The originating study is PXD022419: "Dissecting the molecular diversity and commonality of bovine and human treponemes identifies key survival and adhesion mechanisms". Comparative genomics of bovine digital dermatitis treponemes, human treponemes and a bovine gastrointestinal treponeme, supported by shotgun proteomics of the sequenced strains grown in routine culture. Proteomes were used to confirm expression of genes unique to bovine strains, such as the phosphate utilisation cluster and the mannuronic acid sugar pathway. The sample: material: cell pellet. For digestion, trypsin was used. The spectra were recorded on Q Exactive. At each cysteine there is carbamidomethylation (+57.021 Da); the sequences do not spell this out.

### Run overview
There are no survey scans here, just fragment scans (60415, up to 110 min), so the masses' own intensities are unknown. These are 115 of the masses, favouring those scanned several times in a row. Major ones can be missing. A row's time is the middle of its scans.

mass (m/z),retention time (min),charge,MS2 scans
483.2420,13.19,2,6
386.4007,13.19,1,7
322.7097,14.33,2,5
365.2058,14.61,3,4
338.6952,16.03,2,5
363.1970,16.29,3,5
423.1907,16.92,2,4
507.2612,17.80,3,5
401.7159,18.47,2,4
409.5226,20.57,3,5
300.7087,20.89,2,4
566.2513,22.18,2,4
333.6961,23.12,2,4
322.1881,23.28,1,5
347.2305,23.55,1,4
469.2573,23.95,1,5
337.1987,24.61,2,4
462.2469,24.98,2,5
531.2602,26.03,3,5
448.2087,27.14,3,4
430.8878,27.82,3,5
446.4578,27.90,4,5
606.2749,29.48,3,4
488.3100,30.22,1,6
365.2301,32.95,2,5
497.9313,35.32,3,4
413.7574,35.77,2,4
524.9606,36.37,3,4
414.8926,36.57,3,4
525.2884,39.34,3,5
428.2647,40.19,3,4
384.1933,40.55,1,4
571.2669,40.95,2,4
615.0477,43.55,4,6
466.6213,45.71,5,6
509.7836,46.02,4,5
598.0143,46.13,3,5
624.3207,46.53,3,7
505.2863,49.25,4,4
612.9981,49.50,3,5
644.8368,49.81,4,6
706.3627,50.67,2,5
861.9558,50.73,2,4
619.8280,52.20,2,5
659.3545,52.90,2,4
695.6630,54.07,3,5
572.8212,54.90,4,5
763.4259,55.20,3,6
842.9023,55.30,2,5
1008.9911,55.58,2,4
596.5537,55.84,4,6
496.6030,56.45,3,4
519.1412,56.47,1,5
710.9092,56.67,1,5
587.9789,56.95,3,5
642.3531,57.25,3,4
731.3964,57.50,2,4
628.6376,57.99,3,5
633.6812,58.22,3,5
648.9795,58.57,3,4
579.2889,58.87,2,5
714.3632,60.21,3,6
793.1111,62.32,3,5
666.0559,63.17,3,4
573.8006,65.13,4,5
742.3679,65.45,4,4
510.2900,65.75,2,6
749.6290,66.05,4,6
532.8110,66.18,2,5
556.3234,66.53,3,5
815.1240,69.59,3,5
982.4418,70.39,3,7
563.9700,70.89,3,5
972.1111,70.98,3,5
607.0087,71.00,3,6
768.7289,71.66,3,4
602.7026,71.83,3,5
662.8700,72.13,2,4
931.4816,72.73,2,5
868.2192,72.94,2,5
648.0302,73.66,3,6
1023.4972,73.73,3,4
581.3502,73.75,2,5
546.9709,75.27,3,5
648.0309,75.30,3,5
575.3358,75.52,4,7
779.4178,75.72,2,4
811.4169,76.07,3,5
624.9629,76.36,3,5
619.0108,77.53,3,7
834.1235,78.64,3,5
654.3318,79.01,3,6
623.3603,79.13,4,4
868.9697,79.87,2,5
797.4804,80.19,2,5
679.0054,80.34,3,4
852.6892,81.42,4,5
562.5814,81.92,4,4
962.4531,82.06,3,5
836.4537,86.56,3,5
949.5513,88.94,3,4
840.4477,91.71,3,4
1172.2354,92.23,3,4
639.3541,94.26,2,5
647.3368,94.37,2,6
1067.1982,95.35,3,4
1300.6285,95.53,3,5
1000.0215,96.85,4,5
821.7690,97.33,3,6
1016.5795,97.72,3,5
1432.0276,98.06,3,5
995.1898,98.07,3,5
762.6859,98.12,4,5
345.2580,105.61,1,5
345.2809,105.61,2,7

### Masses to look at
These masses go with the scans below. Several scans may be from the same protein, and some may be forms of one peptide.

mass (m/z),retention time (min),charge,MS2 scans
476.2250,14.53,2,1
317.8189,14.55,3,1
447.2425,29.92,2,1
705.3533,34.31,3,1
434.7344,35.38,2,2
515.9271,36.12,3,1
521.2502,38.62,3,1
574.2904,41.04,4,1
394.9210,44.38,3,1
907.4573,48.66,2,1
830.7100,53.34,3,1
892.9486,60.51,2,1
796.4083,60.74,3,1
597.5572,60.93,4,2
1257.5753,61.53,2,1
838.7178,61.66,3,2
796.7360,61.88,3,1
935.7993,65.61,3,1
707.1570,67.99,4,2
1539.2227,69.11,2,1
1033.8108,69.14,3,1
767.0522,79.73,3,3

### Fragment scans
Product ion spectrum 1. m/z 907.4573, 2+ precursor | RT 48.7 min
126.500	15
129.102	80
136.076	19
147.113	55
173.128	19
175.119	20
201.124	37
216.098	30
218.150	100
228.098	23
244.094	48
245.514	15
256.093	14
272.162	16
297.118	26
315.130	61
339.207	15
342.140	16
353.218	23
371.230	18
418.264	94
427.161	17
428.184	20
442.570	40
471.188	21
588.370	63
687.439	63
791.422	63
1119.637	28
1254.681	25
Peak annotations:
  147.113 y1 +K
  218.150 y2 +A
  418.264 y4 +TV
  588.370 y6 +GI
  687.439 y7 +V
  1254.681 y12
  129.102 y1-H2O
  201.124 y2-NH3
  1119.637 y11-CH4SO
  228.098 b3-H2O
  342.140 b4-H2O
  471.188 b5-H2O
  216.098 int. TN
  244.094 int. NE
  272.162 int. GIT
  297.118 int. NEA-H2O
  315.130 int. NEA
  371.230 int. VGIT
  136.076 Imm-Y
Top candidate: SGTNEAASM[Oxidation]YVVGITVAK
Posterior probability: 0.90

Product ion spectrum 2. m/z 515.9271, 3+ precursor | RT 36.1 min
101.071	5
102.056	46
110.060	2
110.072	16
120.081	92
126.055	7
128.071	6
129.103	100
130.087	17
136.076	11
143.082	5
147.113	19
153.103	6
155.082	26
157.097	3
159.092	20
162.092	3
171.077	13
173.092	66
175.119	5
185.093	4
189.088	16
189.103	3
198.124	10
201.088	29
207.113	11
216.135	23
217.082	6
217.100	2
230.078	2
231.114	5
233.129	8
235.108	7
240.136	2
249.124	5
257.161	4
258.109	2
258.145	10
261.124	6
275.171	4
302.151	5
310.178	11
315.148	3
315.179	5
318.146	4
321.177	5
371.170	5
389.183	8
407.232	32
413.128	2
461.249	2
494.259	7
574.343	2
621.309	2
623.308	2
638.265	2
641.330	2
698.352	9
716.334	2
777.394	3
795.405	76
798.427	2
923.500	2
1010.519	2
Peak annotations:
  147.113 y1 +K
  310.178 y2 +Y
  407.232 y3 +P
  494.259 y4 +S
  641.330 y5 +F
  698.352 y6 +G
  795.405 y7 +P
  923.500 y8 +K
  201.088 b2 +AE
  129.103 y1-H2O
  130.087 y1-NH3
  777.394 y7-H2O
  173.092 a2
  155.082 int. PG
  157.097 int. SP-CO
  171.077 int. ST-H2O
  185.093 int. SP
  189.088 int. ST
  198.124 int. SK-H2O
  207.113 int. FS-CO
  216.135 int. SK
  233.129 int. PY-CO
  235.108 int. FS
  261.124 int. PY
  302.151 int. PGF
  389.183 int. PGFS
  102.056 Imm-E
  120.081 Imm-F
  136.076 Imm-Y
Top candidate: AEFSTSKPGFSPYK
Posterior probability: 0.99

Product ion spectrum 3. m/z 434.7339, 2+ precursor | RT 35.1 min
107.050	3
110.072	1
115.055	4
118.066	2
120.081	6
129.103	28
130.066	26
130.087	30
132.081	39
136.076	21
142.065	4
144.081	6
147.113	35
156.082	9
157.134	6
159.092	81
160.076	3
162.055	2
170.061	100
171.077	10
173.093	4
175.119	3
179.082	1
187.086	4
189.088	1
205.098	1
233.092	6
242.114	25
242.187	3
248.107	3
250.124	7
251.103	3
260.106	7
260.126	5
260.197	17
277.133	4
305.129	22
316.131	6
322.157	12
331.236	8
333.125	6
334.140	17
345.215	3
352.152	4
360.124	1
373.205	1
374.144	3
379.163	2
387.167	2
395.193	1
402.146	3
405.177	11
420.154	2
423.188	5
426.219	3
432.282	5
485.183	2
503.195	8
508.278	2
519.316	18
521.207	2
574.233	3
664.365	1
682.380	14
Peak annotations:
  147.113 y1 +K
  260.197 y2 +I
  331.236 y3 +A
  432.282 y4 +T
  519.316 y5 +S
  682.380 y6 +Y
  129.103 y1-H2O
  130.087 y1-NH3
  242.187 y2-H2O
  664.365 y6-H2O
  322.157 a2
  426.219 prec-NH3++
  242.114 int. STA-H2O
  260.126 int. STA
  334.140 int. YST-H2O
  352.152 int. YST
  423.188 int. YSTA
  136.076 Imm-Y
  159.092 Imm-W
Top candidate: WYSTAIK
Posterior probability: 0.99

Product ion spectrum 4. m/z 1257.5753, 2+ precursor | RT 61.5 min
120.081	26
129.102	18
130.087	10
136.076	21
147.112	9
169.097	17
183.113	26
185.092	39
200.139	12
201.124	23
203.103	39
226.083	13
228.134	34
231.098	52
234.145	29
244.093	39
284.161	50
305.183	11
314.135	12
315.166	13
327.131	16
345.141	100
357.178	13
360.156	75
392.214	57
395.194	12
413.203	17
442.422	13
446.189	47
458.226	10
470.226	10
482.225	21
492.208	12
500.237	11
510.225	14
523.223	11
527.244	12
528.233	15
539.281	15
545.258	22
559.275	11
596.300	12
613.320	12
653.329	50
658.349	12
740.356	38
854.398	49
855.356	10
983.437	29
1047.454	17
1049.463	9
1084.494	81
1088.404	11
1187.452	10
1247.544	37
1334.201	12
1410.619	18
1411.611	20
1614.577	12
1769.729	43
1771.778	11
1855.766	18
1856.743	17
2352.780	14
Peak annotations:
  147.112 y1 +K
  234.145 y2 +S
  305.183 y3 +A
  392.214 y4 +S
  539.281 y5 +F
  596.300 y6 +G
  653.329 y7 +G
  740.356 y8 +S
  854.398 y9 +N
  983.437 y10 +E
  1084.494 y11 +T
  1247.544 y12 +Y
  1410.619 y13 +Y
  201.124 b2 +VT
  545.258 b5 +TEN
  658.349 b6 +I
  129.102 y1-H2O
  130.087 y1-NH3
  183.113 b2-H2O
  284.161 b3-H2O
  413.203 b4-H2O
  527.244 b5-H2O
  528.233 b5-NH3
  185.092 int. SP
  200.139 int. NI-CO
  203.103 int. TT
  226.083 int. EN-H2O
  228.134 int. NI
  231.098 int. TE
  244.093 int. EN
  315.166 int. NIS
  327.131 int. YY
  345.141 int. TEN
  357.178 int. ENI
  360.156 int. PFD
  446.189 int. TTEN
  458.226 int. TENI
  523.223 int. PFDY
  120.081 Imm-F
  136.076 Imm-Y
  1411.611 y13 isotope
Top candidate: VTTENISPFDYYTENSGGFSASK
Posterior probability: 0.99

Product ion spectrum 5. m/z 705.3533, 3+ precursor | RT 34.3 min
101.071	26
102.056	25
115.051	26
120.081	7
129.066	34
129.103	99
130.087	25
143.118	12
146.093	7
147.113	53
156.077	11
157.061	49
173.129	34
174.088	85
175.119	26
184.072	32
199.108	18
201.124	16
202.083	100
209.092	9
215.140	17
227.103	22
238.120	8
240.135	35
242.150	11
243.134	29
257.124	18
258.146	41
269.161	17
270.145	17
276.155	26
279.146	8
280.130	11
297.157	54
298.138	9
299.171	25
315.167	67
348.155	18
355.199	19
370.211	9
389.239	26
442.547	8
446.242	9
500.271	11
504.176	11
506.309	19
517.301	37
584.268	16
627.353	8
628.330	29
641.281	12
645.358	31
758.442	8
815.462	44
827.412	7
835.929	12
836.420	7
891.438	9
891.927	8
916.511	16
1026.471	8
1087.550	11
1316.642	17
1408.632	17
Peak annotations:
  147.113 y1 +K
  276.155 y2 +E
  389.239 y3 +L
  517.301 y4 +Q
  645.358 y5 +Q
  758.442 y6 +I
  815.462 y7 +G
  916.511 y8 +T
  1316.642 y12
  835.929 y15++ +PEK
  202.083 b2 +NS
  315.167 b3 +I
  129.103 y1-H2O
  130.087 y1-NH3
  258.146 y2-H2O
  500.271 y4-NH3
  627.353 y5-H2O
  628.330 y5-NH3
  827.412 y15-NH3++
  891.438 y16-H2O++
  891.927 y16-NH3++
  184.072 b2-H2O
  297.157 b3-H2O
  298.138 b3-NH3
  641.281 b12-H2O++
  174.088 a2
  173.129 int. SI-CO
  199.108 int. EP-CO
  201.124 int. SI
  209.092 int. EP-H2O
  215.140 int. IE-CO
  227.103 int. EP
  242.150 int. IQ
  243.134 int. IE
  257.124 int. QQ
  299.171 int. GIQ
  355.199 int. PEK
  370.211 int. IQQ
  584.268 int. PEKNN[Deamidated]
  101.071 Imm-Q
  102.056 Imm-E
Top candidate: NSIEPEKNN[Deamidated]GNTGIQQLEK
Posterior probability: 0.65
Other possibilities: NSIEPEKNNGN[Deamidated]TGIQQLEK, 0.20; NSIEPEKN[Deamidated]NGNTGIQQLEK, 0.15
The doubt is over which residue is modified.

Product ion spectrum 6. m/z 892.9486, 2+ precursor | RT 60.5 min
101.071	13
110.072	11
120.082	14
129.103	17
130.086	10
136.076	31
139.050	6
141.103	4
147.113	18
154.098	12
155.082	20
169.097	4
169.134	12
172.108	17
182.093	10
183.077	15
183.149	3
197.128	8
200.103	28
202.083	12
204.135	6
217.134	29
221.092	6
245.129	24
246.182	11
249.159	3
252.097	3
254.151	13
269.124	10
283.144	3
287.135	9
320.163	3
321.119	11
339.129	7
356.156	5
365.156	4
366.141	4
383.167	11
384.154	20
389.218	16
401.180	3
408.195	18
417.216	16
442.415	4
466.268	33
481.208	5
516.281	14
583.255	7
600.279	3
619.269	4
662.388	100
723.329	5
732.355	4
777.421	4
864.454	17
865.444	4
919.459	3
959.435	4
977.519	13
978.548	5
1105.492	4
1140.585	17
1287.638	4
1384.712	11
Peak annotations:
  147.113 y1 +K
  246.182 y2 +V
  466.268 y4 +GY
  662.388 y6 +PV
  777.421 y7 +D
  864.454 y8 +S
  977.519 y9 +L
  1140.585 y10 +Y
  1287.638 y11 +F
  1384.712 y12 +P
  200.103 b2 +QA
  287.135 b3 +S
  401.180 b4 +N
  129.103 y1-H2O
  130.086 y1-NH3
  182.093 b2-H2O
  183.077 b2-NH3
  269.124 b3-H2O
  383.167 b4-H2O
  384.154 b4-NH3
  481.208 b5-NH3
  1105.492 b10-H2O
  101.071 a1
  172.108 a2
  169.134 int. PV-CO
  197.128 int. PV
  202.083 int. SN
  217.134 int. PF-CO
  221.092 int. GY
  245.129 int. PF
  254.151 int. PVG
  320.163 int. VGY
  408.195 int. PFY
  417.216 int. PVGY
  516.281 int. PVGYV
  120.082 Imm-F
  136.076 Imm-Y
Top candidate: QASNPFYLSDPVGYVK
Posterior probability: 0.99

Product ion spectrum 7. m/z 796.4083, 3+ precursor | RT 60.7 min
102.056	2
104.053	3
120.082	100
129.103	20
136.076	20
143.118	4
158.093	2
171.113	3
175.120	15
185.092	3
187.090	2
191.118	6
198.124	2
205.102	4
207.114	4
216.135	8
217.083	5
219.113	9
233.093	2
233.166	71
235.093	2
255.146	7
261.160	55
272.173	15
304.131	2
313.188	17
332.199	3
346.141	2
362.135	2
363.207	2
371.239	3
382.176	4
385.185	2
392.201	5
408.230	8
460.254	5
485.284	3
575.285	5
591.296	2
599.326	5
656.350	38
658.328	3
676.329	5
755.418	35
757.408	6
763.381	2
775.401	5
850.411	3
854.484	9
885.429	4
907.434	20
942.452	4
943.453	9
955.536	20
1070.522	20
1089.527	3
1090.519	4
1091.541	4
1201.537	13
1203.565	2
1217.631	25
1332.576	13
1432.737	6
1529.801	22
Peak annotations:
  175.120 y1 +R
  272.173 y2 +P
  371.239 y3 +V
  485.284 y4 +N
  599.326 y5 +N
  656.350 y6 +G
  755.418 y7 +V
  854.484 y8 +V
  955.536 y9 +T
  1217.631 y11 +FD
  1529.801 y14 +PSK
  261.160 b2 +FL
  408.230 b3 +F
  158.093 y1-NH3
  255.146 y2-NH3
  943.453 b17-NH3++
  233.166 a2
  185.092 int. PS
  191.118 int. FA-CO
  198.124 int. SK-H2O
  216.135 int. SK
  217.083 int. SE
  219.113 int. FA
  313.188 int. PSK
  332.199 int. LFA
  363.207 int. SKF
  382.176 int. FAY
  385.185 int. VGNN
  575.285 int. PSKFD
  676.329 int. PSKFDT
  102.056 Imm-E
  120.082 Imm-F
  136.076 Imm-Y
Top candidate: FLFAYSEPSKFDTVVGNNVPR
Posterior probability: 0.99
Further peaks fit a co-eluting peptide: FIMMYGSTAMGIDR, charge 2, m/z 796.87; its peaks: b3 392.201, y4 460.254, y5 591.296, y7 763.381, y8 850.411, y9 907.434, y11 1201.537, y12 1332.576

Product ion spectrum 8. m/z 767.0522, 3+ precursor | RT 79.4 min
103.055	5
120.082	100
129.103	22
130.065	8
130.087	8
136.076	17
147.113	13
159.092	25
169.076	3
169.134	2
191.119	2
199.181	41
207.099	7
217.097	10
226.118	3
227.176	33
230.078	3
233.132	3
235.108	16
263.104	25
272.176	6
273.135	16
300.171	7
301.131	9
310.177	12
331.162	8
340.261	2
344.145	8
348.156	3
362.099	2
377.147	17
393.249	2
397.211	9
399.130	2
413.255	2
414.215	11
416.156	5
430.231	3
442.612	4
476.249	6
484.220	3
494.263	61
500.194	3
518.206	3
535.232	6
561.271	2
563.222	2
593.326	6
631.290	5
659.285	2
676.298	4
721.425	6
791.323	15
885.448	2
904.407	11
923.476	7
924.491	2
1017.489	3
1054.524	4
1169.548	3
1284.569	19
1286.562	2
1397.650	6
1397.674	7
Peak annotations:
  147.113 y1 +K
  310.177 y2 +Y
  397.211 y3 +S
  494.263 y4 +P
  593.326 y5 +V
  721.425 y6 +K
  923.476 y8 +SD
  1054.524 y9 +M
  1169.548 y10 +D
  1284.569 y11 +D
  1397.650 y12 +I
  263.104 b2 +FD
  377.147 b3 +N
  563.222 b4 +W
  676.298 b5 +L
  129.103 y1-H2O
  130.087 y1-NH3
  476.249 y4-H2O
  659.285 b5-NH3
  885.448 b7-NH3
  235.108 a2
  535.232 a4
  199.181 int. LL-CO
  227.176 int. LL
  230.078 int. DN
  272.176 int. WL-CO
  273.135 int. NW-CO
  300.171 int. WL
  301.131 int. NW
  331.162 int. SDK
  340.261 int. LLI
  344.145 int. IDD
  348.156 int. PSY
  362.099 int. DDM
  413.255 int. WLL
  414.215 int. NWL
  416.156 int. DNW
  430.231 int. SDKV
  120.082 Imm-F
  136.076 Imm-Y
  159.092 Imm-W
Top candidate: FDNWLLIIDDMSDKVPSYK
Posterior probability: 0.99

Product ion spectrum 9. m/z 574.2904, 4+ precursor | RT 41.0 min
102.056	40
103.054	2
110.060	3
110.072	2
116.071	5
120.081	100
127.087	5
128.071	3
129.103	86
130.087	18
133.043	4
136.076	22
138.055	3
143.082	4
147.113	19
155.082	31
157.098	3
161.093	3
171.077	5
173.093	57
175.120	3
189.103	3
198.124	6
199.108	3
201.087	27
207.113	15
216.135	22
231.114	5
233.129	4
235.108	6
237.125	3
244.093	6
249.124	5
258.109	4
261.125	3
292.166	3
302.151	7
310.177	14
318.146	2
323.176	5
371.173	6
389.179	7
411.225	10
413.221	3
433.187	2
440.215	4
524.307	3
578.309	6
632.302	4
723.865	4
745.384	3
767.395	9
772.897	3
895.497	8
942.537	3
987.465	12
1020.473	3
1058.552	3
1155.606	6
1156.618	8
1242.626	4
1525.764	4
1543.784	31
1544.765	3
Against scan 2, this peptide measures about 748.37 Da heavier. Shared peaks include scan 2's b2, y1 and y2. Moved by the same mass: that scan's y3 to 1155.606 (y9 here), y7 to 1543.784 (y13 here).
Peak annotations:
  147.113 y1 +K
  310.177 y2 +Y
  411.225 y3 +T
  524.307 y4 +I
  767.395 y6 +NE
  895.497 y7 +K
  1058.552 y8 +Y
  1155.606 y9 +P
  578.309 y9++
  723.865 y12++ +GFS
  1543.784 y13 +P
  201.087 b2 +AE
  129.103 y1-H2O
  130.087 y1-NH3
  292.166 y2-H2O
  1525.764 y13-H2O
  173.093 a2
  127.087 int. PG-CO
  155.082 int. PG
  198.124 int. SK-H2O
  207.113 int. FS-CO
  216.135 int. SK
  233.129 int. PY-CO
  235.108 int. FS
  244.093 int. NE
  261.125 int. PY
  302.151 int. PGF
  632.302 int. PYKNE
  745.384 int. PYKNEI
  102.056 Imm-E
  120.081 Imm-F
  136.076 Imm-Y
  1156.618 y9 isotope
Top candidate: AEFSTSKPGFSPYKNEITYK
Posterior probability: 0.99

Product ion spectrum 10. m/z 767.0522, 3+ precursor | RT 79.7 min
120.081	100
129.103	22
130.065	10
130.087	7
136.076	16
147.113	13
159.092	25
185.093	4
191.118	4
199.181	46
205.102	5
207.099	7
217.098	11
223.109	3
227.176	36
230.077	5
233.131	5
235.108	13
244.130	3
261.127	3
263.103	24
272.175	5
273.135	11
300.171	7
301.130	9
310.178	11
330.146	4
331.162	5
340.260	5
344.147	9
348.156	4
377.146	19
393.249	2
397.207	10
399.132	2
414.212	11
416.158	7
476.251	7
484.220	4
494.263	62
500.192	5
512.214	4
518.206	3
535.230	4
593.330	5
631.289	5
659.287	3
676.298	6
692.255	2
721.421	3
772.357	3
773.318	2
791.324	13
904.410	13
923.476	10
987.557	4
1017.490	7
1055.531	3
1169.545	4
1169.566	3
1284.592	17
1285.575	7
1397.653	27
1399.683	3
Same precursor as scan 8 and at about the same time. The peaks in common include scan 8's y3, y4, y5, y6, y8, y10, y11 and y12.
Peak annotations:
  147.113 y1 +K
  310.178 y2 +Y
  397.207 y3 +S
  494.263 y4 +P
  593.330 y5 +V
  721.421 y6 +K
  923.476 y8 +SD
  1169.545 y10 +DM
  1284.592 y11 +D
  1397.653 y12 +I
  263.103 b2 +FD
  377.146 b3 +N
  676.298 b5 +WL
  129.103 y1-H2O
  130.087 y1-NH3
  476.251 y4-H2O
  659.287 b5-NH3
  772.357 b6-NH3
  235.108 a2
  185.093 int. PS
  199.181 int. LL-CO
  227.176 int. LL
  230.077 int. DN
  244.130 int. DK
  272.175 int. WL-CO
  273.135 int. NW-CO
  300.171 int. WL
  301.130 int. NW
  330.146 int. PSY-H2O
  331.162 int. SDK
  340.260 int. LLI
  344.147 int. IDD
  348.156 int. PSY
  414.212 int. NWL
  416.158 int. DNW
  120.081 Imm-F
  136.076 Imm-Y
  159.092 Imm-W
Top candidate: FDNWLLIIDDMSDKVPSYK
Posterior probability: 0.99

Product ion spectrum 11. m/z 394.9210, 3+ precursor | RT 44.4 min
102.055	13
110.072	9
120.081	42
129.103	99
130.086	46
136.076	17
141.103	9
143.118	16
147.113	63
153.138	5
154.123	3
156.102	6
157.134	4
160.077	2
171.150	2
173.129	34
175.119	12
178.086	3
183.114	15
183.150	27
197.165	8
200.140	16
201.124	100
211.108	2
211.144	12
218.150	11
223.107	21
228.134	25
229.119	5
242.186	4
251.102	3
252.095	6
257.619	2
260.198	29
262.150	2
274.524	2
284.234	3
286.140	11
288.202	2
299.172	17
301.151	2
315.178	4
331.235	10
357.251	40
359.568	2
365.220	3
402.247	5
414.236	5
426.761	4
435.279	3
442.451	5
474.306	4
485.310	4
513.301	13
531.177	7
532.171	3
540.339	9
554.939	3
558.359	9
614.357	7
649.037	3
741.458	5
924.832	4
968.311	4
Peak annotations:
  147.113 y1 +K
  260.198 y2 +L
  357.251 y3 +P
  741.458 y7
  435.279 y8++ +K
  201.124 b2 +IS
  614.357 b6
  129.103 y1-H2O
  130.086 y1-NH3
  242.186 y2-H2O
  426.761 y8-NH3++
  183.114 b2-H2O
  173.129 a2
  286.140 int. GDL
  301.151 int. KGD
  414.236 int. IKGD
Top candidate: ISIKGDLVPLK
Posterior probability: 0.99

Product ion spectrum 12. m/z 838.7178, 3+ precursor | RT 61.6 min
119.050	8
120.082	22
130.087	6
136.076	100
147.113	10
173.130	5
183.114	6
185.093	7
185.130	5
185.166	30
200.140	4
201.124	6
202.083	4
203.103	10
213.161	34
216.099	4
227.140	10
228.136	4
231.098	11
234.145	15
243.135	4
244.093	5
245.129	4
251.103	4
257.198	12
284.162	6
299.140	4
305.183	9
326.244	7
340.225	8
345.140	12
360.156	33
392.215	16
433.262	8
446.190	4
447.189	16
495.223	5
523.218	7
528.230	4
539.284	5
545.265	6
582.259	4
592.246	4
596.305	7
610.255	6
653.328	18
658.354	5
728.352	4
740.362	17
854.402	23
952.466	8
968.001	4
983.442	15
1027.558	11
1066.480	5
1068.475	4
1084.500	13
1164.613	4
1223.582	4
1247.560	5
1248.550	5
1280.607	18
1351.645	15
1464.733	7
The same neutral mass as scan 4, at another charge and at about the same time. The peaks in common include that scan's y5, y6, y7, y8, y9, y10, y11 and y12.
Peak annotations:
  147.113 y1 +K
  234.145 y2 +S
  305.183 y3 +A
  392.215 y4 +S
  539.284 y5 +F
  596.305 y6 +G
  653.328 y7 +G
  740.362 y8 +S
  854.402 y9 +N
  983.442 y10 +E
  1084.500 y11 +T
  1247.560 y12 +Y
  201.124 b2 +VT
  545.265 b5 +TEN
  130.087 y1-NH3
  1066.480 y11-H2O
  183.114 b2-H2O
  284.162 b3-H2O
  528.230 b5-NH3
  728.352 b7-NH3
  173.130 a2
  185.093 int. SP
  200.140 int. NI-CO
  202.083 int. NS
  203.103 int. TT
  216.099 int. EN-CO
  228.136 int. NI
  231.098 int. TE
  244.093 int. EN
  245.129 int. PF
  345.140 int. TEN
  360.156 int. PFD
  446.190 int. TTEN
  447.189 int. SPFD
  523.218 int. PFDY
  120.082 Imm-F
  136.076 Imm-Y
Top candidate: VTTENISPFDYYTENSGGFSASK
Posterior probability: 0.99
Further peaks fit a co-eluting peptide: VIIAGGDVDTFEEAIK, charge 2, m/z 838.94; its peaks: b2 213.161, b3 326.244, y8 952.466, y11 1223.582, y12 1280.607, y13 1351.645, y14 1464.733

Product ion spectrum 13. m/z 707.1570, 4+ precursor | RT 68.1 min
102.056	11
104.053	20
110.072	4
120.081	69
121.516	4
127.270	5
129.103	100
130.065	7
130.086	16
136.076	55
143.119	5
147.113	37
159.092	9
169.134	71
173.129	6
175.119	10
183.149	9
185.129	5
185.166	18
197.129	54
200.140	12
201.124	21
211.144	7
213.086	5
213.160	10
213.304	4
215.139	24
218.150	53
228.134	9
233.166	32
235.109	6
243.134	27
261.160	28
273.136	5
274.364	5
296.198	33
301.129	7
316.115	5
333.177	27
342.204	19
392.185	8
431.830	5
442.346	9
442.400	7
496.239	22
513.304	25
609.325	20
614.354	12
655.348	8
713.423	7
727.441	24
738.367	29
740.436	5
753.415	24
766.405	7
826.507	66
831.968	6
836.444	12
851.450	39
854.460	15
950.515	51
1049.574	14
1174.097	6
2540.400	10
Relative to scan 11, this peptide measures about 1642.86 Da heavier. Shared peaks include that scan's b2, b6 and y1.
Peak annotations:
  147.113 y1 +K
  218.150 y2 +A
  333.177 y3 +D
  496.239 y4 +Y
  609.325 y5 +I
  738.367 y6 +E
  851.450 y7 +I
  950.515 y8 +V
  1049.574 y9 +V
  201.124 b2 +IS
  614.354 b6
  727.441 b7 +L
  826.507 b8 +V
  740.436 b14++
  129.103 y1-H2O
  130.086 y1-NH3
  200.140 y2-H2O
  296.198 b3-H2O
  831.968 b16-NH3++
  173.129 a2
  169.134 int. VP-CO
  183.149 int. PL-CO
  185.166 int. LV-CO
  197.129 int. VP
  211.144 int. PL
  213.160 int. LV
  215.139 int. IE-CO
  243.134 int. IE
  316.115 int. ADE
  342.204 int. VIE
  392.185 int. IYD
  102.056 Imm-E
  136.076 Imm-Y
Top candidate: ISIKGDLVPLKADEVTPVVIEIYDAK
Posterior probability: 0.99

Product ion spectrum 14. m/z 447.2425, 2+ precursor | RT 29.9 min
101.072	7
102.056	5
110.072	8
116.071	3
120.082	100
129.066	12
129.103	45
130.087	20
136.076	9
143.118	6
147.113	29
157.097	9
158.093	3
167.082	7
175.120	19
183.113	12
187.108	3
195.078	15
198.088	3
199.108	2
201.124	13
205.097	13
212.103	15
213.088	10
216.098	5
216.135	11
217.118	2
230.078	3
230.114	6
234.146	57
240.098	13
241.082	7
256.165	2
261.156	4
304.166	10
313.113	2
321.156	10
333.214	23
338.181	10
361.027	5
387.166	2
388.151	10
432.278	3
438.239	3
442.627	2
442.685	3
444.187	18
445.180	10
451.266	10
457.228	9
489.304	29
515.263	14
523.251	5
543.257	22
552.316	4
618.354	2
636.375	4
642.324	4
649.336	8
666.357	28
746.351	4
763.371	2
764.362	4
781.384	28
Peak annotations:
  147.113 y1 +K
  234.146 y2 +S
  333.214 y3 +V
  432.278 y4 +V
  489.304 y5 +G
  636.375 y6 +F
  129.103 y1-H2O
  130.087 y1-NH3
  216.135 y2-H2O
  217.118 y2-NH3
  240.098 b2-H2O
  241.082 b2-NH3
  387.166 b3-H2O
  388.151 b3-NH3
  444.187 b4-H2O
  543.257 b5-H2O
  642.324 b6-H2O
  101.072 a1
  230.114 a2
  438.239 prec-H2O++
  157.097 int. GV
  187.108 int. VS
  205.097 int. FG
  256.165 int. GVV
  304.166 int. FGV
  102.056 Imm-E
  120.082 Imm-F
Top candidate: QEFGVVSK
Posterior probability: 0.99

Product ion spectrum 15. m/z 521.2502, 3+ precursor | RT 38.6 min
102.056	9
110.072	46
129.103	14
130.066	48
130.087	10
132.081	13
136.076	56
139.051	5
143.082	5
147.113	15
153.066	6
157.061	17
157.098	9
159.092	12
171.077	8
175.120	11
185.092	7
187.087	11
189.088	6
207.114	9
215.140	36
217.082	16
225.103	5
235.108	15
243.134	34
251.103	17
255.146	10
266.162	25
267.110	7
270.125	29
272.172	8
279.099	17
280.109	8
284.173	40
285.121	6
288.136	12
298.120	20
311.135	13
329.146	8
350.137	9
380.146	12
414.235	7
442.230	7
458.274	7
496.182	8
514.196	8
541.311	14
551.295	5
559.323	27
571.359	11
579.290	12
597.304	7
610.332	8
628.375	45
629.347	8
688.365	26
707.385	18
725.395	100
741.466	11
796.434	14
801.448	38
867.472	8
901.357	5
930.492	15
Peak annotations:
  147.113 y1 +K
  284.173 y2 +H
  541.311 y5 +SGI
  725.395 y7 +PS
  796.434 y8 +A
  867.472 y9 +A
  129.103 y1-H2O
  130.087 y1-NH3
  266.162 y2-H2O
  610.332 y6-H2O
  707.385 y7-H2O
  298.120 b2-H2O
  514.196 b4-H2O
  102.056 a1
  288.136 a2
  329.146 int. PSSG
  350.137 int. DYA
  380.146 int. TDY
  442.230 int. PSSGI
  579.290 int. PSSGIH
  110.072 Imm-H
  136.076 Imm-Y
  159.092 Imm-W
Top candidate: EWTDYAAPSSGIHK
Posterior probability: 0.90

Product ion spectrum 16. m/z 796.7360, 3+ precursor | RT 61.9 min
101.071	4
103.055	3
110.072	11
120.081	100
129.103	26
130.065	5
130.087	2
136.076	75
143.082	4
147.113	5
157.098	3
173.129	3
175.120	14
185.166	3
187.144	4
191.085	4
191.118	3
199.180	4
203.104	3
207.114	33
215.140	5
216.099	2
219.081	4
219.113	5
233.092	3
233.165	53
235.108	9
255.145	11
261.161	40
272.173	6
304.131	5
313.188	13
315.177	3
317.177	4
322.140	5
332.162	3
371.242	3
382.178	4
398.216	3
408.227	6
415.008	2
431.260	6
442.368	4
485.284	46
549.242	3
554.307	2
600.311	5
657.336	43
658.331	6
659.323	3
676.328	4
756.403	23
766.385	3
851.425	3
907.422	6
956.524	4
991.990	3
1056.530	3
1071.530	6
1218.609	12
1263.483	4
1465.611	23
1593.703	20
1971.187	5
Against scan 7, this peptide measures about 0.98 Da heavier. The peaks in common include that scan's b2, b3, y1, y2, y3 and y4. Moved by the same mass: scan 7's y5 to 600.311, y6 to 657.336, y7 to 756.403, y9 to 956.524, y11 to 1218.609.
Peak annotations:
  175.120 y1 +R
  272.173 y2 +P
  371.242 y3 +V
  485.284 y4 +N
  600.311 y5 +N[Deamidated]
  657.336 y6 +G
  756.403 y7 +V
  956.524 y9 +TV
  1218.609 y11 +FD
  261.161 b2 +FL
  408.227 b3 +F
  659.323 b11++
  255.145 y2-NH3
  233.165 a2
  129.103 int. VG-CO
  157.098 int. VG
  191.118 int. FA-CO
  207.114 int. AY-CO
  219.113 int. FA
  235.108 int. AY
  304.131 int. AYS-H2O
  313.188 int. PSK
  322.140 int. AYS
  382.178 int. FAY
  676.328 int. PSKFDT
  120.081 Imm-F
  136.076 Imm-Y
Top candidate: FLFAYSEPSKFDTVVGN[Deamidated]NVPR
Posterior probability: 0.95

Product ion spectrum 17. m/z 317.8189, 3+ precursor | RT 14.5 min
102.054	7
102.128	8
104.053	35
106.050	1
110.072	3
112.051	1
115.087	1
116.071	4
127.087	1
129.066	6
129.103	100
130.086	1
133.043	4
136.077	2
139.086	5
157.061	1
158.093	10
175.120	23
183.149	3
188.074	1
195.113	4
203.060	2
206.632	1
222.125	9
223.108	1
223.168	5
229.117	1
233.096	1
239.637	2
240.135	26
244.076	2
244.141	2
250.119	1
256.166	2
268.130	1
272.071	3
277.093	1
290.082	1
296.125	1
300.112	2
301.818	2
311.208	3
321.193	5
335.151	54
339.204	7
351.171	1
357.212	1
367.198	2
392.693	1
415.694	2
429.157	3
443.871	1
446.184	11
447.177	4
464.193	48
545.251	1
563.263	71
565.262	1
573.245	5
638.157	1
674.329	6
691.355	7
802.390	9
Peak annotations:
  175.120 y1 +R
  335.151 y2 +C
  464.193 y3 +E
  563.263 y4 +V
  691.355 y5 +K
  158.093 y1-NH3
  446.184 y3-H2O
  545.251 y4-H2O
  674.329 y5-NH3
  802.390 y6-H2O
  233.096 a2
  229.117 int. VE
  272.071 int. EC-H2O
  290.082 int. EC
  339.204 int. EKV-H2O
  357.212 int. EKV
  102.054 Imm-E
  104.053 Imm-M
  133.043 Imm-C(cam)
Top candidate: MEKVECR
Posterior probability: 0.99

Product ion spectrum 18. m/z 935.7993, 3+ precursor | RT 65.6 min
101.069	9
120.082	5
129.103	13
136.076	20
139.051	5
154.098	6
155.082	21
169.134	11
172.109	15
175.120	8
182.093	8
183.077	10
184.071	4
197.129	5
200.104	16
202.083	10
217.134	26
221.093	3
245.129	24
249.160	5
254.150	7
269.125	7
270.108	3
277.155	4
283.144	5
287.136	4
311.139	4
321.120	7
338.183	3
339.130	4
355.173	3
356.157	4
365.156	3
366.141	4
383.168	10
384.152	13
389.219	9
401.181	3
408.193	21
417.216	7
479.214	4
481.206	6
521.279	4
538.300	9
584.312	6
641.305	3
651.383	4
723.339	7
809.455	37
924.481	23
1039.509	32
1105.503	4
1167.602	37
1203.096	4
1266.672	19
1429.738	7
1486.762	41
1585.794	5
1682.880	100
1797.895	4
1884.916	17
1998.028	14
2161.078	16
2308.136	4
Relative to scan 6, the neutral mass is about 1020.49 Da heavier. Shared peaks include scan 6's b2, b3 and b4. Moved by the same mass: scan 6's y1 to 1167.602 (y10 here), y2 to 1266.672 (y11 here), y4 to 1486.762 (y13 here), y6 to 1682.880 (y15 here), y7 to 1797.895 (y16 here).
Peak annotations:
  175.120 y1 +R
  338.183 y2 +Y
  538.300 y4 +SI
  651.383 y5 +I
  809.455 y7 +GT
  924.481 y8 +D
  1039.509 y9 +D
  1167.602 y10 +K
  584.312 y10++
  1266.672 y11 +V
  1429.738 y12 +Y
  1486.762 y13 +G
  1682.880 y15 +PV
  1797.895 y16 +D
  1998.028 y18 +LS
  2161.078 y19 +Y
  2308.136 y20 +F
  1203.096 y21++ +P
  200.104 b2 +QA
  287.136 b3 +S
  401.181 b4 +N
  521.279 y4-NH3
  182.093 b2-H2O
  183.077 b2-NH3
  269.125 b3-H2O
  270.108 b3-NH3
  383.168 b4-H2O
  384.152 b4-NH3
  481.206 b5-NH3
  1105.503 b10-H2O
  101.069 a1
  172.109 a2
  169.134 int. PV-CO
  184.071 int. SN-H2O
  197.129 int. PV
  202.083 int. SN
  217.134 int. PF-CO
  221.093 int. GY
  245.129 int. PF
  249.160 int. YL-CO
  254.150 int. PVG
  277.155 int. YL
  283.144 int. FY-CO
  311.139 int. FY
  408.193 int. PFY
  417.216 int. PVGY
  479.214 int. YLSD
  723.339 int. PFYLSD
  120.082 Imm-F
  136.076 Imm-Y
Top candidate: QASNPFYLSDPVGYVKDDGTISIYR
Posterior probability: 0.99

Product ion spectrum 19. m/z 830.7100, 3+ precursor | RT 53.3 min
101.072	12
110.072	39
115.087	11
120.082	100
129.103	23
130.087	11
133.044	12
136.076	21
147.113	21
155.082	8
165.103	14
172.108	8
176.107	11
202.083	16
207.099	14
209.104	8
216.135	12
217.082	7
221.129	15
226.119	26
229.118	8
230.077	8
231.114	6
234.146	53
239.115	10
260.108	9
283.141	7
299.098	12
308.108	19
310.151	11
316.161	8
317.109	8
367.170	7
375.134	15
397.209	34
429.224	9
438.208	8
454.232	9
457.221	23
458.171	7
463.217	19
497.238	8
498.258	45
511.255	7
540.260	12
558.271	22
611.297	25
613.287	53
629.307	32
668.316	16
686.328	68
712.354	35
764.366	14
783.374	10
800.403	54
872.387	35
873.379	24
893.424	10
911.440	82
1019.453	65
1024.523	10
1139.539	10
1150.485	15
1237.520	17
Peak annotations:
  147.113 y1 +K
  234.146 y2 +S
  397.209 y3 +Y
  498.258 y4 +T
  613.287 y5 +D
  712.354 y6 +V
  872.387 y7 +C
  1019.453 y8 +F
  1150.485 y9 +M
  1237.520 y10 +S
  457.221 b4
  558.271 b5 +T
  629.307 b6 +A
  686.328 b7 +G
  783.374 b8 +P
  911.440 b9 +Q
  1024.523 b10 +L
  129.103 y1-H2O
  130.087 y1-NH3
  216.135 y2-H2O
  231.114 b2-H2O
  540.260 b5-H2O
  611.297 b6-H2O
  668.316 b7-H2O
  893.424 b9-H2O
  221.129 a2
  429.224 a4
  155.082 int. GP
  202.083 int. NS
  209.104 int. AH
  217.082 int. DT
  226.119 int. PQ
  229.118 int. LD
  230.077 int. DN
  239.115 int. HT
  260.108 int. CV
  283.141 int. GPQ
  299.098 int. DNS-H2O
  308.108 int. FC
  310.151 int. TAH
  317.109 int. DNS
  367.170 int. HTAG
  375.134 int. CVD
  454.232 int. PQLD
  101.072 Imm-Q
  110.072 Imm-H
  120.082 Imm-F
  133.044 Imm-C(cam)
  136.076 Imm-Y
Top candidate: FTAHTAGPQLDNSMFCVDTYSK
Posterior probability: 0.99

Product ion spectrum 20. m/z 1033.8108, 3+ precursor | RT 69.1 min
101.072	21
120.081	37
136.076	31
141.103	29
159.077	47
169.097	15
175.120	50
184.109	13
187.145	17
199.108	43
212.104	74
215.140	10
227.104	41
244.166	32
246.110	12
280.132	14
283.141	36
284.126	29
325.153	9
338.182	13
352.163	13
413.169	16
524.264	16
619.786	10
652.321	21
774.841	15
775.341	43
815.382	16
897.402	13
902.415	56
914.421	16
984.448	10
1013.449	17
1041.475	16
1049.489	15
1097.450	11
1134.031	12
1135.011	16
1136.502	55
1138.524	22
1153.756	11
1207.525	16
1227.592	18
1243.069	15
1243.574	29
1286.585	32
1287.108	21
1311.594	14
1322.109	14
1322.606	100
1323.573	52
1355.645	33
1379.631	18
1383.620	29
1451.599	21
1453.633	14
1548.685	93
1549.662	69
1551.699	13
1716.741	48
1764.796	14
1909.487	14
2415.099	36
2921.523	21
Peak annotations: no assignments
Top candidate: unidentified

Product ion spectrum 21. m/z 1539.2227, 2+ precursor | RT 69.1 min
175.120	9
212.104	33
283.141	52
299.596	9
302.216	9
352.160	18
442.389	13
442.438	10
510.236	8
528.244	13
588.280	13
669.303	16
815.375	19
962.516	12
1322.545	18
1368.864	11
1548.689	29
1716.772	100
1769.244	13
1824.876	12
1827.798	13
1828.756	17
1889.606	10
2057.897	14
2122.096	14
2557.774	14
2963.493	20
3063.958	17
Peak annotations:
  175.120 y1 +R
  1548.689 y12
  1716.772 y14 +PA
  528.244 b6
  1827.798 y15-NH3
  510.236 b6-H2O
  283.141 int. PNA
  588.280 int. PNASAF
Top candidate: TGSPNASAFSVTLQPAPEGESFSYQWYR
Posterior probability: 0.60

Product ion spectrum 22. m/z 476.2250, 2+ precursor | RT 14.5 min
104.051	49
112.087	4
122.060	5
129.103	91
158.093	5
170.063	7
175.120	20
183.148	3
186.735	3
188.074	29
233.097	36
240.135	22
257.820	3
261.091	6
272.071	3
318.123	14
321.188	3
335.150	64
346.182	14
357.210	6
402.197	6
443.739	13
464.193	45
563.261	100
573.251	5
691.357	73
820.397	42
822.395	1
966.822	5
Same neutral mass as scan 17, in a different charge state and at about the same time. Recurring here: scan 17's y1, y2, y3, y4 and y5.
Peak annotations:
  175.120 y1 +R
  335.150 y2 +C
  464.193 y3 +E
  563.261 y4 +V
  691.357 y5 +K
  346.182 y5++
  820.397 y6 +E
  261.091 b2 +ME
  158.093 y1-NH3
  318.123 y2-NH3
  233.097 a2
  104.051 Imm-M
  112.087 Imm-R-NH3
Top candidate: MEKVECR
Posterior probability: 0.99

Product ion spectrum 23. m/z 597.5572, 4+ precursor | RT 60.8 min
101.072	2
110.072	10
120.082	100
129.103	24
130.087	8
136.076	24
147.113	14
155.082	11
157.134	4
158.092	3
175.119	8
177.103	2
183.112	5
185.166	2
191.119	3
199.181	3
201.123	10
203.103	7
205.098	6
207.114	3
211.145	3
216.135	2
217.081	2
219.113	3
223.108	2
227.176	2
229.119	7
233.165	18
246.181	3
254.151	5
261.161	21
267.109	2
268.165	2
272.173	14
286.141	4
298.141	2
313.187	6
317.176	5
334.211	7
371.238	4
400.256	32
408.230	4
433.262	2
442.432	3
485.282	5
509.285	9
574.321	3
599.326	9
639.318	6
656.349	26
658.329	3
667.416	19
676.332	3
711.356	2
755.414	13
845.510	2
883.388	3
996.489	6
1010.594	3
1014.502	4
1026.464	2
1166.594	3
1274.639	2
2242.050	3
Same neutral mass as scan 7, in a different charge state and at about the same time. Shared peaks include that scan's b3, y1, y2, y3, y4, y5, y6 and y7.
Peak annotations:
  175.119 y1 +R
  272.173 y2 +P
  371.238 y3 +V
  485.282 y4 +N
  599.326 y5 +N
  656.349 y6 +G
  755.414 y7 +V
  261.161 b2 +FL
  408.230 b3 +F
  158.092 y1-NH3
  639.318 y6-NH3
  711.356 b6-H2O
  233.165 a2
  183.112 int. TV-H2O
  191.119 int. FA-CO
  201.123 int. TV
  216.135 int. SK
  217.081 int. SE
  219.113 int. FA
  313.187 int. PSK
  676.332 int. PSKFDT
  120.082 Imm-F
  136.076 Imm-Y
Top candidate: FLFAYSEPSKFDTVVGNNVPR
Posterior probability: 0.90

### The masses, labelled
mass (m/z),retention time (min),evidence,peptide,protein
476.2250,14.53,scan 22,MEKVECR,Uncharacterized protein (A0A0B7GZ68)
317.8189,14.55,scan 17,MEKVECR,Uncharacterized protein (A0A0B7GZ68)
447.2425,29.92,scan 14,QEFGVVSK,Uncharacterized protein (A0A0B7GZ68)
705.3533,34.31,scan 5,NSIEPEKNN[Deamidated]GNTGIQQLEK (site uncertain),Uncharacterized protein (A0A0B7GZ68)
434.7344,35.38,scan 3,WYSTAIK,Uncharacterized protein (A0A0B7GZ68)
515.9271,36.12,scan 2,AEFSTSKPGFSPYK,Uncharacterized protein (A0A0B7GZ68)
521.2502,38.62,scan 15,EWTDYAAPSSGIHK,Uncharacterized protein (A0A0B7GZ68)
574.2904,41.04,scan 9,AEFSTSKPGFSPYKNEITYK,Uncharacterized protein (A0A0B7GZ68)
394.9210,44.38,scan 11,ISIKGDLVPLK,Uncharacterized protein (A0A0B7GZ68)
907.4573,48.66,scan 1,SGTNEAASM[Oxidation]YVVGITVAK,Uncharacterized protein (A0A0B7GZ68)
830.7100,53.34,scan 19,FTAHTAGPQLDNSMFCVDTYSK,Uncharacterized protein (A0A0B7GZ68)
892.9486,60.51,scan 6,QASNPFYLSDPVGYVK,Uncharacterized protein (A0A0B7GZ68)
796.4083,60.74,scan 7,FLFAYSEPSKFDTVVGNNVPR,Uncharacterized protein (A0A0B7GZ68)
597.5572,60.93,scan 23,FLFAYSEPSKFDTVVGNNVPR,Uncharacterized protein (A0A0B7GZ68)
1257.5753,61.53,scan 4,VTTENISPFDYYTENSGGFSASK,Uncharacterized protein (A0A0B7GZ68)
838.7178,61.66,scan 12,VTTENISPFDYYTENSGGFSASK,Uncharacterized protein (A0A0B7GZ68)
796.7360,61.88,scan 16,FLFAYSEPSKFDTVVGN[Deamidated]NVPR,Uncharacterized protein (A0A0B7GZ68)
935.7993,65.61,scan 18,QASNPFYLSDPVGYVKDDGTISIYR,Uncharacterized protein (A0A0B7GZ68)
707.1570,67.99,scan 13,ISIKGDLVPLKADEVTPVVIEIYDAK,Uncharacterized protein (A0A0B7GZ68)
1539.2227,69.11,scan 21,TGSPNASAFSVTLQPAPEGESFSYQWYR (uncertain),"Uncharacterized protein (A0A0B7GZ68), if the peptide is right"
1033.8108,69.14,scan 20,unknown,-
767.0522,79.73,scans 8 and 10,FDNWLLIIDDMSDKVPSYK,Uncharacterized protein (A0A0B7GZ68)

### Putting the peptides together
- Scans 1, 2, 3, 4, 5, 6, 7, 8, 9, 10, 11, 12, 13, 14, 15, 16, 17, 18, 19, 22 and 23: 16 peptides of Uncharacterized protein (TPHV1_30160, A0A0B7GZ68, Treponema phagedenis). These scans cover residues 33-69, 103-143, 195-236, 300-388 and 404-423 of its 930 residues. Scan 21 may belong here too.